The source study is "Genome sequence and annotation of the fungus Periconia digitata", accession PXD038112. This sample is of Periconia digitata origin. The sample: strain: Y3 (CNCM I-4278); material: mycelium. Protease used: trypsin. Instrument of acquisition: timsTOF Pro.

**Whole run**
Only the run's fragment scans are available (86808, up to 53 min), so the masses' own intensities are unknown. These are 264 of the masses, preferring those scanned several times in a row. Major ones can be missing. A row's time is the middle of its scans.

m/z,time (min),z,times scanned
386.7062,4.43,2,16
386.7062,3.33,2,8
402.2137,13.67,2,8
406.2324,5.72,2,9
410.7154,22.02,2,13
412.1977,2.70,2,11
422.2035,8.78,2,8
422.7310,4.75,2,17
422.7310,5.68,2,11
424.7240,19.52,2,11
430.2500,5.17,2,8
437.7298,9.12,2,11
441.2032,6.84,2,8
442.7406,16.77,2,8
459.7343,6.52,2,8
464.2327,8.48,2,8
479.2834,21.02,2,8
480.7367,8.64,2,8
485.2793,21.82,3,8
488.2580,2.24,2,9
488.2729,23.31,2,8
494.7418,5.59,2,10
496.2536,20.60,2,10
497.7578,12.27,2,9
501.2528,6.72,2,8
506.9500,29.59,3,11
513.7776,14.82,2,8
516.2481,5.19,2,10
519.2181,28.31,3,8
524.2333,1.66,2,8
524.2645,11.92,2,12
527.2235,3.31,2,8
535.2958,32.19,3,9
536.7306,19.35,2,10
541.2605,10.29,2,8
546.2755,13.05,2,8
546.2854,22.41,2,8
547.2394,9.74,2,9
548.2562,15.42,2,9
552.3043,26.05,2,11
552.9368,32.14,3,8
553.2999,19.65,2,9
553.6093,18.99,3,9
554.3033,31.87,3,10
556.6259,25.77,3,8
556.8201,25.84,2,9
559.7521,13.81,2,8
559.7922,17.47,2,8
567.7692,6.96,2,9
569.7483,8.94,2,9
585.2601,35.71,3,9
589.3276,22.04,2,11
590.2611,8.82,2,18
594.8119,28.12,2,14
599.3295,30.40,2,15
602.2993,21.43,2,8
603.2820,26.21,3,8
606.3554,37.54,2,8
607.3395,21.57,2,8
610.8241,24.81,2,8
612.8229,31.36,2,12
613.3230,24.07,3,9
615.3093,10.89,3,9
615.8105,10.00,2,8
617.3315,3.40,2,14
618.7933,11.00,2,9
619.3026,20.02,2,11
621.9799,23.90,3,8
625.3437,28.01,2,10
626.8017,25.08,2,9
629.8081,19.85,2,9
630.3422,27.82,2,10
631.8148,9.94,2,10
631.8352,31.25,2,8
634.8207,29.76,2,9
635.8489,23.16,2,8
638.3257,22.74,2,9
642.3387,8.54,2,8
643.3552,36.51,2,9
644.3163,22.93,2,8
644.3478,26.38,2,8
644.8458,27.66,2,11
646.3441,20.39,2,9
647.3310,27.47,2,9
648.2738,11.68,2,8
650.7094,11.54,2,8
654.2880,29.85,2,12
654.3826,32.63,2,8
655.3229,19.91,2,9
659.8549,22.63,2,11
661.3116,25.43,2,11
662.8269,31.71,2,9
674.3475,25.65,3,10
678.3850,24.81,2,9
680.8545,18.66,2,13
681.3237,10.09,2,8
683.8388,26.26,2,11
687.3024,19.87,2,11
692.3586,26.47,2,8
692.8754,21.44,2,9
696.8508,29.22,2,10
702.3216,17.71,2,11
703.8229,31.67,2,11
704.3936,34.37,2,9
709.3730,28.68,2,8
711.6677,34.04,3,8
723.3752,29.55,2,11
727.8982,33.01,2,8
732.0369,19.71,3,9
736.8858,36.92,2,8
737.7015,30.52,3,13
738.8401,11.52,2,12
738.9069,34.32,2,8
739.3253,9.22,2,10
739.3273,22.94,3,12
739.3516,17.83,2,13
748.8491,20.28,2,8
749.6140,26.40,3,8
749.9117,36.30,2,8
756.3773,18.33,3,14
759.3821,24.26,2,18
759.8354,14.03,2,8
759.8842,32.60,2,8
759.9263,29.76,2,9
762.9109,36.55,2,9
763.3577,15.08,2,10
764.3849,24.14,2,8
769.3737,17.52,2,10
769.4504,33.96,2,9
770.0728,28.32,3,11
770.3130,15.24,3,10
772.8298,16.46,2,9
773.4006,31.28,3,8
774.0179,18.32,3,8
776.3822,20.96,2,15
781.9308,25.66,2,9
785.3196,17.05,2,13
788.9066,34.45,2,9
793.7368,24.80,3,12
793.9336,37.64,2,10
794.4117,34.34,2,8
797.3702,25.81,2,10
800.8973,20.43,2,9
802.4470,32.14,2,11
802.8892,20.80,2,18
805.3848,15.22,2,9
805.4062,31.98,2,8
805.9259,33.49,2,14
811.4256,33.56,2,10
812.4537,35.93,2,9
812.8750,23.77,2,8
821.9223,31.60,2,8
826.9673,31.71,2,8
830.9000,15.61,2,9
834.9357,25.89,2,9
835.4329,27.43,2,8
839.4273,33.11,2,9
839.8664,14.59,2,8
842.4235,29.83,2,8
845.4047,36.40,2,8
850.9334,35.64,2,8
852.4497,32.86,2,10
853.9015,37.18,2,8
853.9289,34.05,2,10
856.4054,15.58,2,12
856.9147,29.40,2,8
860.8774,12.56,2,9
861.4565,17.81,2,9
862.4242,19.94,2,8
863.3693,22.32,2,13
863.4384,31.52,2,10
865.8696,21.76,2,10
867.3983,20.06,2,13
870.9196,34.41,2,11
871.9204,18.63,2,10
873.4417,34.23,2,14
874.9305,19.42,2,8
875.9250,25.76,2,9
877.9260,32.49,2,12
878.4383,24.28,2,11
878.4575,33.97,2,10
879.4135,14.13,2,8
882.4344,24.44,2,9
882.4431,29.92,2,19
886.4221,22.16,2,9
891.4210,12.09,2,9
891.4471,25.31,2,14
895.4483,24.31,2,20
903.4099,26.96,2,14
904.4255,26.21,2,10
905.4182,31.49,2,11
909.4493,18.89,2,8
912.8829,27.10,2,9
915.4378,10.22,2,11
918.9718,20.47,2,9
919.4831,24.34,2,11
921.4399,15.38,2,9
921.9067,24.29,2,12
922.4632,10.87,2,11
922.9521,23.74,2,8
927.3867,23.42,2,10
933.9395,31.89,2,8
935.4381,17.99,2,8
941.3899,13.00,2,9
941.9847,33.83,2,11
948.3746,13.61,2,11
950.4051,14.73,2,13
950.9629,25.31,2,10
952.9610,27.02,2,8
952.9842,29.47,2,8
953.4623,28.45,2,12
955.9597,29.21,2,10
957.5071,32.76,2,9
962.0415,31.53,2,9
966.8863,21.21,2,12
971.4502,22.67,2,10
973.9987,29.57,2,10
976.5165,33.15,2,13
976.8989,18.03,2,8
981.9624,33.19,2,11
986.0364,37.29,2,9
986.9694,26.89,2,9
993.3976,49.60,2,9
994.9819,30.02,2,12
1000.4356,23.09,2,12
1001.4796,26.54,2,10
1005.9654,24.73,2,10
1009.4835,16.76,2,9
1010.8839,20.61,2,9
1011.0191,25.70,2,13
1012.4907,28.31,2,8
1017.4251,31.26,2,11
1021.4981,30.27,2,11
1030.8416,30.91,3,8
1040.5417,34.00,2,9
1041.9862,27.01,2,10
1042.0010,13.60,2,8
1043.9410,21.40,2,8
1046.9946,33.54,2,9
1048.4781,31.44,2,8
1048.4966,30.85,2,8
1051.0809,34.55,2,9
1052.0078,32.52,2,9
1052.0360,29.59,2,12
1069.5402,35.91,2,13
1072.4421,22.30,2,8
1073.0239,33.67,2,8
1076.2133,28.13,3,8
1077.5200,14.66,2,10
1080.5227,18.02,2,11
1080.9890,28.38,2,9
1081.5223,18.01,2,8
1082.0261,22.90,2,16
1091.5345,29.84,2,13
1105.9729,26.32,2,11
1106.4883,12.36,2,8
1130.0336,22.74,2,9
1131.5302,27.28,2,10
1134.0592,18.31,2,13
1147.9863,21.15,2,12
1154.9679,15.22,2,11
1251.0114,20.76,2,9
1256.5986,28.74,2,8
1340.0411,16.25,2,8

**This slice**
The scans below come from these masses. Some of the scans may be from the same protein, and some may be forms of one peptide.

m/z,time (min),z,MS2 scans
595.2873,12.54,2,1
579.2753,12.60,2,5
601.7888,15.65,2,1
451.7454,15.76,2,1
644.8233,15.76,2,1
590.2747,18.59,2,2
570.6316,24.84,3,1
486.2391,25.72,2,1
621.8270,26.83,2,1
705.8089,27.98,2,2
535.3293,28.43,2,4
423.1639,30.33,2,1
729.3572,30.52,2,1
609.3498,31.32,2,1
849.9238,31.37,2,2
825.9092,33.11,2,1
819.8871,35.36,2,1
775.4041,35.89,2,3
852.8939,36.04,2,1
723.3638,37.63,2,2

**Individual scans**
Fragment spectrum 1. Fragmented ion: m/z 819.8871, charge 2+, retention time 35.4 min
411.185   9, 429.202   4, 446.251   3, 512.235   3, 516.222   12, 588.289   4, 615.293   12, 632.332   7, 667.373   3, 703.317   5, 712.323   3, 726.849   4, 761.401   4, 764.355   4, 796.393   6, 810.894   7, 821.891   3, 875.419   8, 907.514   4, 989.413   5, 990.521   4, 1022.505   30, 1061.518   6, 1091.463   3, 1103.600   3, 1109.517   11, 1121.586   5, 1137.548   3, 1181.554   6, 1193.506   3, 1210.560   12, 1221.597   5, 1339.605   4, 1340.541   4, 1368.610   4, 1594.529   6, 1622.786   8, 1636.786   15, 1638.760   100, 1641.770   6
Peptide candidates:
1) EGLETSFDGAWLEGK (confidence 0.99)
Protein: DUF221-domain-containing protein (PDIGIT_LOCUS8775, A0A9W4XP73)
Annotated peaks:
m/z 411.185: b4-H2O
m/z 429.202: b4
m/z 446.251: y4
m/z 512.235: b5-H2O
m/z 632.332: y5
m/z 726.849: y13^2
m/z 764.355: b7
m/z 875.419: y8
m/z 989.413: b10-H2O
m/z 1022.505: y9
m/z 1109.517: y10
m/z 1193.506: b11
m/z 1210.560: y11
m/z 1339.605: y12
m/z 1638.760: precursor

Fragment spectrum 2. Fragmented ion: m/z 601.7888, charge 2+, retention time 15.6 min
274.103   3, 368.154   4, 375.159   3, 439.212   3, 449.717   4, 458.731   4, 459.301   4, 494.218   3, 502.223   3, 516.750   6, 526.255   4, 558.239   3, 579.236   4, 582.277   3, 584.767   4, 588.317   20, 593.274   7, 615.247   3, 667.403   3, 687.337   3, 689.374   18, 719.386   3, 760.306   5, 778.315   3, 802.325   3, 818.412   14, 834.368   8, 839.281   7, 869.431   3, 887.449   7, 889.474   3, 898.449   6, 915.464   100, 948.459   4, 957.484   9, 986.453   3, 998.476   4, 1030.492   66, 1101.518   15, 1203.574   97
Peptide candidates:
1) TADPETYLHR (confidence 0.99)
Protein: RNA helicase (PDIGIT_LOCUS5833, A0A9W4UEF6)
Annotated peaks:
m/z 449.717: y7-NH3^2
m/z 588.317: y4
m/z 593.274: precursor-NH3^2
m/z 689.374: y5
m/z 760.306: b7-H2O
m/z 778.315: b7
m/z 818.412: y6
m/z 898.449: y7-NH3
m/z 915.464: y7
m/z 1030.492: y8
m/z 1101.518: y9

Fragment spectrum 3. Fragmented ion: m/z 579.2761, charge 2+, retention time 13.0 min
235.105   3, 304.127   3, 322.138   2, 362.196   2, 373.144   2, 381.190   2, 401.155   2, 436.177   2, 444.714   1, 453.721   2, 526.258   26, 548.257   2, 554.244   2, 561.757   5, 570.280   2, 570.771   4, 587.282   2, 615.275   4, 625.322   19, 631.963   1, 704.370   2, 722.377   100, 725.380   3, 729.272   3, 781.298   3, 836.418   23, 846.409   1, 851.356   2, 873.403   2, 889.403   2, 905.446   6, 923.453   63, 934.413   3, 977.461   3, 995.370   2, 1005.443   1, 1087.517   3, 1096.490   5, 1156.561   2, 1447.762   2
Peptide candidates:
1) AYSNPVYTSR (confidence 0.99)
Protein: DUF221-domain-containing protein (PDIGIT_LOCUS8775, A0A9W4XP73)
Annotated peaks:
m/z 235.105: b2
m/z 304.127: b3-H2O
m/z 322.138: b3
m/z 436.177: b4
m/z 453.721: y8-NH3^2
m/z 526.258: y4
m/z 570.280: precursor-H2O^2
m/z 570.771: precursor-NH3^2
m/z 615.275: b6-NH3
m/z 625.322: y5
m/z 704.370: y6-H2O
m/z 722.377: y6
m/z 836.418: y7
m/z 905.446: y8-H2O
m/z 923.453: y8

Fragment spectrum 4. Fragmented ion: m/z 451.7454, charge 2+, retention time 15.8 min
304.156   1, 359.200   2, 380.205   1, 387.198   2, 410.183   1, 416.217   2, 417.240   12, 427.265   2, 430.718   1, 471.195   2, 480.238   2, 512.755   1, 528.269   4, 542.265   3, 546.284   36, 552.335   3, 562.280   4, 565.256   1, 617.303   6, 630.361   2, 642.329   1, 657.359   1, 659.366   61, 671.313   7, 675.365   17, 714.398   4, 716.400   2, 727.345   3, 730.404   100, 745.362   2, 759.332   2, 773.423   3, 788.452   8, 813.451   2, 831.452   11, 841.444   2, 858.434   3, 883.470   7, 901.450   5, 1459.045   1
Peptide candidates:
1) ATALELER (confidence 0.99)
Protein: RNA helicase (PDIGIT_LOCUS5833, A0A9W4UEF6)
Annotated peaks:
m/z 304.156: y2
m/z 417.240: y3
m/z 528.269: y4-H2O
m/z 546.284: y4
m/z 659.366: y5
m/z 730.404: y6
m/z 831.452: y7

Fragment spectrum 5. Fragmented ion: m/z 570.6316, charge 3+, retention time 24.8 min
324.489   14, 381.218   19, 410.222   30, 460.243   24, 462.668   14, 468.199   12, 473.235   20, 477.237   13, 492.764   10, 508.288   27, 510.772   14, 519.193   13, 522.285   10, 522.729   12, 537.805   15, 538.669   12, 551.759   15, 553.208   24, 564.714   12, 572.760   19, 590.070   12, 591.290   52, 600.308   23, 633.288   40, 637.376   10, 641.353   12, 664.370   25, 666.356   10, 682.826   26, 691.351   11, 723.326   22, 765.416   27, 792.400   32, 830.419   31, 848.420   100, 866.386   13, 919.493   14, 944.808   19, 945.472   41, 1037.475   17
Peptide candidates:
1) TAHVVVGTPGTVMDAVR (confidence 0.99)
Protein: RNA helicase (PDIGIT_LOCUS5833, A0A9W4UEF6)
Annotated peaks:
m/z 460.243: y4
m/z 473.235: y9^2
m/z 508.288: b5
m/z 510.772: b11^2
m/z 591.290: y5
m/z 664.370: b7
m/z 765.416: b8
m/z 848.420: y8
m/z 919.493: b10
m/z 945.472: y9

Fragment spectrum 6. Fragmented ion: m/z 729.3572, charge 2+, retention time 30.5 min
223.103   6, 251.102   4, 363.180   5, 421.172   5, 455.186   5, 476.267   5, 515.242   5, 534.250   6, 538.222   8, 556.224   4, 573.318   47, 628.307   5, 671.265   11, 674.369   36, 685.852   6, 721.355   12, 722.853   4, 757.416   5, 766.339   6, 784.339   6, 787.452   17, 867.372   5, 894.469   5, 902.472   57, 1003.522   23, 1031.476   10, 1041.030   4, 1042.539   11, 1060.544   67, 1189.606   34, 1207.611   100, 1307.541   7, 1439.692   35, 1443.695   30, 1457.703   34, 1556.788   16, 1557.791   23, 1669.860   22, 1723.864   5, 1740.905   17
Peptide candidates:
1) SYFGTDITPIDTK (confidence 0.99)
Protein: RNA helicase (PDIGIT_LOCUS5833, A0A9W4UEF6)
Annotated peaks:
m/z 223.103: a2
m/z 251.102: b2
m/z 363.180: y3
m/z 455.186: b4
m/z 476.267: y4
m/z 538.222: b5-H2O
m/z 573.318: y5
m/z 671.265: b6
m/z 674.369: y6
m/z 685.852: y12^2
m/z 766.339: b7-H2O
m/z 784.339: b7
m/z 787.452: y7
m/z 867.372: b8-H2O
m/z 902.472: y8
m/z 1003.522: y9
m/z 1042.539: y10-H2O
m/z 1060.544: y10
m/z 1189.606: y11-H2O
m/z 1207.611: y11
m/z 1457.703: precursor
Probably co-isolated: NDTLALIGYGSQGHGQGLNLR (3+), giving b5 515.242, y14 1443.695, y15 1556.788, y16 1669.860, y17 1740.905

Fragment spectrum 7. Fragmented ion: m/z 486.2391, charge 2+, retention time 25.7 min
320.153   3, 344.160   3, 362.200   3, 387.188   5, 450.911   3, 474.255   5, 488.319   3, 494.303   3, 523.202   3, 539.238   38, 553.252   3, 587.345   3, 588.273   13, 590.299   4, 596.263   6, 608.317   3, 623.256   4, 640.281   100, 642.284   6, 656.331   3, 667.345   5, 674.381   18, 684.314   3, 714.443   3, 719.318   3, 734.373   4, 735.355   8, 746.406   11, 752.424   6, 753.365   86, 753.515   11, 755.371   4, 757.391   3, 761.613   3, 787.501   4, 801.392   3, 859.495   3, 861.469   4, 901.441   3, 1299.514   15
Peptide candidates:
1) AFLTGC[+57.0215]FR (confidence 0.90)
Protein: Cytochrome b5 heme-binding domain-containing protein (PDIGIT_LOCUS9640, A0A9W4UK74)
Annotated peaks:
m/z 539.238: y4
m/z 623.256: y5-NH3
m/z 640.281: y5
m/z 735.355: y6-H2O
m/z 753.365: y6

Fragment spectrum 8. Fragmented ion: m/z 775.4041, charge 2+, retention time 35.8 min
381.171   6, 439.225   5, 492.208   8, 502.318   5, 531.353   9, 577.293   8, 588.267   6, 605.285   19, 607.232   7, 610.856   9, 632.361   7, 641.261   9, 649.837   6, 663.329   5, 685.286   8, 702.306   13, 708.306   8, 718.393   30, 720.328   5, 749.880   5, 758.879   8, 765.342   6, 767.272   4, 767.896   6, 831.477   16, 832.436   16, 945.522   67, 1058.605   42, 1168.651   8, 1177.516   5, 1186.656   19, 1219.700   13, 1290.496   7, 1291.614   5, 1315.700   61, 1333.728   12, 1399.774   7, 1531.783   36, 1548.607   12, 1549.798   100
Peptide candidates:
1) SFEQLNLSEELLK (confidence 0.99)
Protein: RNA helicase (PDIGIT_LOCUS5833, A0A9W4UEF6)
Annotated peaks:
m/z 492.208: b4
m/z 502.318: y4
m/z 577.293: a5
m/z 588.267: b5-NH3
m/z 605.285: b5
m/z 649.837: y11-NH3^2
m/z 702.306: b6-NH3
m/z 718.393: y6
m/z 831.477: y7
m/z 945.522: y8
m/z 1058.605: y9
m/z 1168.651: y10-H2O
m/z 1177.516: b10
m/z 1186.656: y10
m/z 1315.700: y11
m/z 1549.798: precursor

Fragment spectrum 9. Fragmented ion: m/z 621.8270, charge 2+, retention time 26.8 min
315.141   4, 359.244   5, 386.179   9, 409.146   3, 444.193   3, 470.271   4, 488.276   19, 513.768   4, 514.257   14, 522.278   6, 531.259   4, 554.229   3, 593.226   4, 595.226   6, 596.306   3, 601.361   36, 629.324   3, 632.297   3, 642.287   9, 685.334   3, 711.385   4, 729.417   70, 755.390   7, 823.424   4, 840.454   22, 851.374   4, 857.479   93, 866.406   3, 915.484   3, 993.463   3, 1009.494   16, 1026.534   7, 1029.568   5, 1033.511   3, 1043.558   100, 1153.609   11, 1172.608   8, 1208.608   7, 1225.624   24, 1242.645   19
Peptide candidates:
1) AQWQQLEAIR (confidence 0.99)
Protein: RNA helicase (PDIGIT_LOCUS5833, A0A9W4UEF6)
Annotated peaks:
m/z 315.141: int(QW)
m/z 359.244: y3
m/z 386.179: b3
m/z 470.271: y4-H2O
m/z 488.276: y4
m/z 513.768: y8-NH3^2
m/z 522.278: y8^2
m/z 601.361: y5
m/z 642.287: b5
m/z 729.417: y6
m/z 755.390: b6
m/z 840.454: y7-NH3
m/z 857.479: y7
m/z 866.406: b7-H2O
m/z 1026.534: y8-NH3
m/z 1043.558: y8
m/z 1153.609: y9-H2O
m/z 1242.645: precursor

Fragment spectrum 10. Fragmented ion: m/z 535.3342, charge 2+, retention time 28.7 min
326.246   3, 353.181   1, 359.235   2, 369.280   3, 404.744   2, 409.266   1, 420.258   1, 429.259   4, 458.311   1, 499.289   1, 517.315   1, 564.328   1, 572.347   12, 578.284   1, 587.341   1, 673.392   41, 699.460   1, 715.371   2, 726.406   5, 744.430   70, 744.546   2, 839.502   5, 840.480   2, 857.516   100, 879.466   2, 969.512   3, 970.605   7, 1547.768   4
Peptide candidates:
1) VLIATNVLAR (confidence 0.99)
Protein: RNA helicase (PDIGIT_LOCUS5833, A0A9W4UEF6)
Annotated peaks:
m/z 326.246: b3
m/z 359.235: y3
m/z 420.258: y8-H2O^2
m/z 429.259: y8^2
m/z 458.311: y4
m/z 572.347: y5
m/z 673.392: y6
m/z 726.406: y7-H2O
m/z 744.430: y7
m/z 839.502: y8-H2O
m/z 840.480: y8-NH3
m/z 857.516: y8
m/z 970.605: y9

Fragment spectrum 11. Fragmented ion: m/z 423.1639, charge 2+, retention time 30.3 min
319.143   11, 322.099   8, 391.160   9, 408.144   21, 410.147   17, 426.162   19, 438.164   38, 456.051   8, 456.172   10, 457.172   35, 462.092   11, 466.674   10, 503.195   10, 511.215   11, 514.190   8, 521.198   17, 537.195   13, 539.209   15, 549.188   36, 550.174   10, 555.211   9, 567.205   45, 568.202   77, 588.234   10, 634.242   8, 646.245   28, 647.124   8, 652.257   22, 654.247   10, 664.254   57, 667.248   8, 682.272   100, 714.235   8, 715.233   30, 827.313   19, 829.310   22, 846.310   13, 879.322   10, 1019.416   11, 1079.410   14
Peptide candidates: not identified

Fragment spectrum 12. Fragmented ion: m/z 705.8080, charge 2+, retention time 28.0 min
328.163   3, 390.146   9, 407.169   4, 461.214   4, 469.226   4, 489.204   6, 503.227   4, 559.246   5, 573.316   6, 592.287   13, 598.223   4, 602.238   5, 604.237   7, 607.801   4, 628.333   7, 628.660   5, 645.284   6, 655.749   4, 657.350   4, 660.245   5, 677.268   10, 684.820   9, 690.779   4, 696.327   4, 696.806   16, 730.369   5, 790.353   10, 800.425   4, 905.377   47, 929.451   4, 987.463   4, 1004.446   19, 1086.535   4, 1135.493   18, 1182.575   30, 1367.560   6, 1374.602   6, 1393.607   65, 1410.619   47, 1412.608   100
Peptide candidates:
1) QFMVDINDDADK (confidence 0.90)
Protein: RNA helicase (PDIGIT_LOCUS5833, A0A9W4UEF6)
Annotated peaks:
m/z 390.146: b3-NH3
m/z 407.169: b3
m/z 559.246: y10-H2O^2
m/z 604.237: b5-NH3
m/z 660.245: y6-NH3
m/z 677.268: y6
m/z 696.806: precursor-H2O^2
m/z 790.353: y7
m/z 905.377: y8
m/z 1004.446: y9
m/z 1135.493: y10
m/z 1410.619: precursor

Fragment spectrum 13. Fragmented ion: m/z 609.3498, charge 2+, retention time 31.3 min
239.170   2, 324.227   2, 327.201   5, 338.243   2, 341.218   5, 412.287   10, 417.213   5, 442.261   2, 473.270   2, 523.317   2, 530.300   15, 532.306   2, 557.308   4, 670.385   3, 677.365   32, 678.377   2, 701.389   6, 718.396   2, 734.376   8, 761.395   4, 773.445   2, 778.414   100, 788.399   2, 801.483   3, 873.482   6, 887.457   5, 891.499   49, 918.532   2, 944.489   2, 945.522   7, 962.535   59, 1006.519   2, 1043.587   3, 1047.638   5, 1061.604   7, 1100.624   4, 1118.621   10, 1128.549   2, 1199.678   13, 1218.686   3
Peptide candidates:
1) VGVALTFIQNR (confidence 0.99)
Protein: RNA helicase (PDIGIT_LOCUS5833, A0A9W4UEF6)
Annotated peaks:
m/z 327.201: b4
m/z 341.218: int(GVAL)
m/z 417.213: y3
m/z 523.317: b6-H2O
m/z 530.300: y4
m/z 670.385: b7-H2O
m/z 677.365: y5
m/z 761.395: y6-NH3
m/z 778.414: y6
m/z 801.483: b8
m/z 873.482: y7-H2O
m/z 891.499: y7
m/z 962.535: y8
m/z 1043.587: b10
m/z 1061.604: y9
m/z 1100.624: y10-H2O
m/z 1118.621: y10

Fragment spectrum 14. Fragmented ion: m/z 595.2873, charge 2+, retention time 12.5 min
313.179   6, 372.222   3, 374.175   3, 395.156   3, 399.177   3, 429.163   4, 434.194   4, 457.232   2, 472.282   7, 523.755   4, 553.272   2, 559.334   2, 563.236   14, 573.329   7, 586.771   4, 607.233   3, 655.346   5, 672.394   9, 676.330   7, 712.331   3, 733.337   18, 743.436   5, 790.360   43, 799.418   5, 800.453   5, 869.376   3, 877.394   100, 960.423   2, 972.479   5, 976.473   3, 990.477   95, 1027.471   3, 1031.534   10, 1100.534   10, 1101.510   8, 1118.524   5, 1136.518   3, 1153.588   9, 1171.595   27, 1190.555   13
Peptide candidates:
1) AQLSGGLEGSDR (confidence 0.99)
Protein: RNA helicase (PDIGIT_LOCUS5833, A0A9W4UEF6)
Annotated peaks:
m/z 313.179: b3
m/z 434.194: y4
m/z 457.232: b5
m/z 563.236: y5
m/z 586.771: precursor-NH3^2
m/z 676.330: y6
m/z 733.337: y7
m/z 790.360: y8
m/z 877.394: y9
m/z 972.479: y10-H2O
m/z 990.477: y10
m/z 1100.534: y11-H2O
m/z 1101.510: y11-NH3
m/z 1118.524: y11

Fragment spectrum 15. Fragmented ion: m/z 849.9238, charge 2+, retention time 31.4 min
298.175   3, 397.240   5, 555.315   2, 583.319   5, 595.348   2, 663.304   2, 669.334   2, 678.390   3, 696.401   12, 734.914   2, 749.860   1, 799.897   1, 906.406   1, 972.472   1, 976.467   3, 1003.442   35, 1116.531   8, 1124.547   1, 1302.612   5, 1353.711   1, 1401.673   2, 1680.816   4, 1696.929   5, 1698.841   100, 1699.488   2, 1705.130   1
Peptide candidates:
1) TPVVWLPQDEAGVC[+57.0215]K (confidence 0.90)
Protein: DUF221-domain-containing protein (PDIGIT_LOCUS8775, A0A9W4XP73)
Annotated peaks:
m/z 298.175: b3
m/z 397.240: b4
m/z 583.319: b5
m/z 663.304: y6
m/z 678.390: b6-H2O
m/z 696.401: b6
m/z 906.406: y8
m/z 1003.442: y9
m/z 1116.531: y10
m/z 1302.612: y11
m/z 1401.673: y12
m/z 1698.841: precursor

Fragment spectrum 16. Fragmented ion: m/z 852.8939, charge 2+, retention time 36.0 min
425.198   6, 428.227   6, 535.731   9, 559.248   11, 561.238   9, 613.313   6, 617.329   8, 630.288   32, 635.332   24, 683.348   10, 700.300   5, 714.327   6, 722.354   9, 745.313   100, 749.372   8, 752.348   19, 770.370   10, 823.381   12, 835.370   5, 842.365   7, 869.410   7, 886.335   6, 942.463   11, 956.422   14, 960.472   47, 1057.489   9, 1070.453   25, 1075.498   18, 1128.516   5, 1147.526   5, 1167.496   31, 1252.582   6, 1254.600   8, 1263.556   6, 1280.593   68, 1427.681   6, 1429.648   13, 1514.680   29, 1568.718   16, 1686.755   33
Peptide candidates:
1) LADMQADPNNPLFSAT (confidence 0.99)
Protein: RNA helicase (PDIGIT_LOCUS5833, A0A9W4UEF6)
Annotated peaks:
m/z 425.198: y4
m/z 559.248: b5
m/z 617.329: y6-H2O
m/z 630.288: b6
m/z 635.332: y6
m/z 683.348: int(PNNPLF)
m/z 745.313: b7
m/z 749.372: y7
m/z 842.365: b8
m/z 942.463: y9-H2O
m/z 956.422: b9
m/z 960.472: y9
m/z 1057.489: y10-H2O
m/z 1070.453: b10
m/z 1075.498: y10
m/z 1128.516: y11-H2O
m/z 1167.496: b11
m/z 1252.582: a12
m/z 1263.556: b12-NH3
m/z 1280.593: b12
m/z 1427.681: b13
m/z 1514.680: b14
m/z 1568.718: b15-NH3

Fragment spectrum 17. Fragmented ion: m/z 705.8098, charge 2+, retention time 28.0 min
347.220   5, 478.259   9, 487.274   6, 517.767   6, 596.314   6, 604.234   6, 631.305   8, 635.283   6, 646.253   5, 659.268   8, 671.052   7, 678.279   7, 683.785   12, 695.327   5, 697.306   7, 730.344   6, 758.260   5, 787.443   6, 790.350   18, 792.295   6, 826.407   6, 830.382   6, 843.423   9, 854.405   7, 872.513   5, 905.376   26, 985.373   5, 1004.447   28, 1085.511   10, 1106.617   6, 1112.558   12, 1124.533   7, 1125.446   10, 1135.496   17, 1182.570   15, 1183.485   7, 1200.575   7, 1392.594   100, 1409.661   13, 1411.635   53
Same precursor as scan 12 and at about the same time. Shared peaks include scan 12's y7, y8, y9 and y10.
Peptide candidates:
1) QFMVDINDDADK (confidence 0.90)
Protein: RNA helicase (PDIGIT_LOCUS5833, A0A9W4UEF6)
Annotated peaks:
m/z 604.234: b5-NH3
m/z 659.268: y6-H2O
m/z 697.306: precursor-NH3^2
m/z 790.350: y7
m/z 830.382: b7-H2O
m/z 905.376: y8
m/z 1004.447: y9
m/z 1135.496: y10

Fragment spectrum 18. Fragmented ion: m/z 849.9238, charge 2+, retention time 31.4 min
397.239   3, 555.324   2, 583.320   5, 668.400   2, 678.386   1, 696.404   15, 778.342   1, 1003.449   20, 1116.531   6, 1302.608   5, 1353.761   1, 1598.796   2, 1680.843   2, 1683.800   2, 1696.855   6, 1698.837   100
Same precursor as scan 15 and at about the same time. The peaks in common include that scan's b4, b5, b6, y9, y10 and y11.
Peptide candidates:
1) TPVVWLPQDEAGVC[+57.0215]K (confidence 0.90)
Protein: DUF221-domain-containing protein (PDIGIT_LOCUS8775, A0A9W4XP73)
Annotated peaks:
m/z 397.239: b4
m/z 555.324: a5
m/z 583.320: b5
m/z 696.404: b6
m/z 778.342: y7
m/z 1003.449: y9
m/z 1116.531: y10
m/z 1302.608: y11
m/z 1698.837: precursor

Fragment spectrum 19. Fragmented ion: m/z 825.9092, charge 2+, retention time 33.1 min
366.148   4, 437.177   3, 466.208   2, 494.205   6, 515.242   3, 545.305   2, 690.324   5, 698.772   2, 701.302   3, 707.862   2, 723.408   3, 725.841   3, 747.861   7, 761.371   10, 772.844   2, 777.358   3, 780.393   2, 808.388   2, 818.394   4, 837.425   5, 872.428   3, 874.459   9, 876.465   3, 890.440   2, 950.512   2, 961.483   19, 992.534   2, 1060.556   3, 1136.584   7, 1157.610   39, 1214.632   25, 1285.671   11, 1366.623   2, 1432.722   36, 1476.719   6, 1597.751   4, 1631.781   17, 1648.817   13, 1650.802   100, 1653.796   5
Peptide candidates:
1) SMFAGPVSLTDEQLR (confidence 0.99)
Protein: Cytochrome b5 heme-binding domain-containing protein (PDIGIT_LOCUS9640, A0A9W4UK74)
Annotated peaks:
m/z 366.148: b3
m/z 437.177: b4
m/z 466.208: a5
m/z 494.205: b5
m/z 545.305: y4
m/z 690.324: b7
m/z 707.862: y13-H2O^2
m/z 761.371: y6
m/z 777.358: b8
m/z 872.428: b9-H2O
m/z 874.459: y7
m/z 890.440: b9
m/z 961.483: y8
m/z 1060.556: y9
m/z 1157.610: y10
m/z 1214.632: y11
m/z 1285.671: y12
m/z 1432.722: y13
m/z 1650.802: precursor

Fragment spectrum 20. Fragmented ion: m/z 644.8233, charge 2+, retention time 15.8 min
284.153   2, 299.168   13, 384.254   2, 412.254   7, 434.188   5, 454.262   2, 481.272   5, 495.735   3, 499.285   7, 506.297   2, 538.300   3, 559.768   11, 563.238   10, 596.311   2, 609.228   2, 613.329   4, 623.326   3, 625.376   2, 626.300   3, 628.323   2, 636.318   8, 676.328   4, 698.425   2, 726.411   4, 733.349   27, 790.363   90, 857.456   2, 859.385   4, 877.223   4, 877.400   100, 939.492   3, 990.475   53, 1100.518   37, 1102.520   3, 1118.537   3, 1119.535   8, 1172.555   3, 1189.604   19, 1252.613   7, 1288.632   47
Relative to scan 14, the neutral mass is about 99.07 Da heavier. Recurring here: scan 14's y5, y6, y7, y8, y9, y10 and y11. Moved by the same mass: scan 14's b3 to 412.254 (b4 here).
Peptide candidates:
1) VAQLSGGLEGSDR (confidence 0.99)
Protein: RNA helicase (PDIGIT_LOCUS5833, A0A9W4UEF6)
Annotated peaks:
m/z 299.168: b3
m/z 412.254: b4
m/z 481.272: b5-H2O
m/z 499.285: b5
m/z 538.300: b6-H2O
m/z 559.768: y11^2
m/z 563.238: y5
m/z 596.311: b7-NH3
m/z 613.329: b7
m/z 636.318: precursor-NH3^2
m/z 676.328: y6
m/z 726.411: b8
m/z 733.349: y7
m/z 790.363: y8
m/z 859.385: y9-H2O
m/z 877.400: y9
m/z 990.475: y10
m/z 1100.518: y11-H2O
m/z 1118.537: y11
m/z 1172.555: y12-NH3

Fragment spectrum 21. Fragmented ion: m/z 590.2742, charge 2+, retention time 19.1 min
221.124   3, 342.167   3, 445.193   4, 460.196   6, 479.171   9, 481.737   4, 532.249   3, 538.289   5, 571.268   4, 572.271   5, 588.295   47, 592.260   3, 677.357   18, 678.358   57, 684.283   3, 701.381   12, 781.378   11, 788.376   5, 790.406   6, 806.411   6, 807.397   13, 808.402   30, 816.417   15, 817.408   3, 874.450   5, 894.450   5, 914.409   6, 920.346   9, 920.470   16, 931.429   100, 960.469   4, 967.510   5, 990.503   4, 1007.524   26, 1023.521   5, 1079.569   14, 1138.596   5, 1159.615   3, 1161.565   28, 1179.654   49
Peptide candidates:
1) TFDDLPNETK (confidence 0.90)
Protein: DUF221-domain-containing protein (PDIGIT_LOCUS8775, A0A9W4XP73)
Annotated peaks:
m/z 479.171: b4
m/z 571.268: y5-NH3
m/z 588.295: y5
m/z 592.260: b5
m/z 701.381: y6
m/z 816.417: y7
m/z 914.409: y8-NH3
m/z 931.429: y8

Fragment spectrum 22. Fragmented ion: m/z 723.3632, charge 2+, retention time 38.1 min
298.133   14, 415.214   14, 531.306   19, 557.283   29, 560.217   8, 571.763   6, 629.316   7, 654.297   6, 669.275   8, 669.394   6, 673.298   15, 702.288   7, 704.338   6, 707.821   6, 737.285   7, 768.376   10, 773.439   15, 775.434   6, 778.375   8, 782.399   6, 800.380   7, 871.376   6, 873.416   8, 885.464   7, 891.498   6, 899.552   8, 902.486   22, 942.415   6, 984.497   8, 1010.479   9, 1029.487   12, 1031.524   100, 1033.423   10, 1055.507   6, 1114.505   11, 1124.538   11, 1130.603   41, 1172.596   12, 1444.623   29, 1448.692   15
Peptide candidates:
1) DSLVEELEAAELK (confidence 0.90)
Protein: DUF221-domain-containing protein (PDIGIT_LOCUS8775, A0A9W4XP73)
Annotated peaks:
m/z 415.214: b4
m/z 531.306: y5
m/z 557.283: y10-NH3^2
m/z 673.298: b6
m/z 768.376: b7-H2O
m/z 773.439: y7
m/z 885.464: y8-NH3
m/z 902.486: y8
m/z 1031.524: y9
m/z 1130.603: y10

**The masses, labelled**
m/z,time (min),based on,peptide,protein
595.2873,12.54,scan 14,AQLSGGLEGSDR,RNA helicase (A0A9W4UEF6)
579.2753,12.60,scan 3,AYSNPVYTSR,DUF221-domain-containing protein (A0A9W4XP73)
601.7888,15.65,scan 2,TADPETYLHR,RNA helicase (A0A9W4UEF6)
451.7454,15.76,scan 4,ATALELER,RNA helicase (A0A9W4UEF6)
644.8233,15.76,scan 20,VAQLSGGLEGSDR,RNA helicase (A0A9W4UEF6)
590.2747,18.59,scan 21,TFDDLPNETK,DUF221-domain-containing protein (A0A9W4XP73)
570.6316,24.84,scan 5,TAHVVVGTPGTVMDAVR,RNA helicase (A0A9W4UEF6)
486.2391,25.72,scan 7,AFLTGC[+57.0215]FR,Cytochrome b5 heme-binding domain-containing protein (A0A9W4UK74)
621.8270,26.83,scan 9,AQWQQLEAIR,RNA helicase (A0A9W4UEF6)
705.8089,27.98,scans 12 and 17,QFMVDINDDADK,RNA helicase (A0A9W4UEF6)
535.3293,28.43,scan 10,VLIATNVLAR,RNA helicase (A0A9W4UEF6)
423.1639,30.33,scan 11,no label,-
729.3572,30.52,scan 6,SYFGTDITPIDTK,RNA helicase (A0A9W4UEF6)
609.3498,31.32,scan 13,VGVALTFIQNR,RNA helicase (A0A9W4UEF6)
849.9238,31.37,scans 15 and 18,TPVVWLPQDEAGVC[+57.0215]K,DUF221-domain-containing protein (A0A9W4XP73)
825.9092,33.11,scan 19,SMFAGPVSLTDEQLR,Cytochrome b5 heme-binding domain-containing protein (A0A9W4UK74)
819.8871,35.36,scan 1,EGLETSFDGAWLEGK,DUF221-domain-containing protein (A0A9W4XP73)
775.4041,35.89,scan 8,SFEQLNLSEELLK,RNA helicase (A0A9W4UEF6)
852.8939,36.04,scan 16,LADMQADPNNPLFSAT,RNA helicase (A0A9W4UEF6)
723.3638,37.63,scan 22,DSLVEELEAAELK,DUF221-domain-containing protein (A0A9W4XP73)

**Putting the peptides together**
- Scans 1, 3, 15, 18, 21 and 22: 5 peptides of DUF221-domain-containing protein (PDIGIT_LOCUS8775, A0A9W4XP73). These scans cover residues 255-267, 289-298, 804-828 and 837-851 of its 872 residues.
- Scans 2, 4, 5, 6, 8, 9, 10, 12, 13, 14, 16, 17 and 20: 12 peptides of RNA helicase (PDIGIT_LOCUS5833, A0A9W4UEF6). These scans cover residues 90-118, 222-238, 320-331, 355-362, 371-383, 397-406, 429-438 and 448-481 of its 508 residues.
- Scans 7 and 19: 2 peptides of Cytochrome b5 heme-binding domain-containing protein (PDIGIT_LOCUS9640, A0A9W4UK74). These scans cover residues 86-100 and 146-153 of its 277 residues.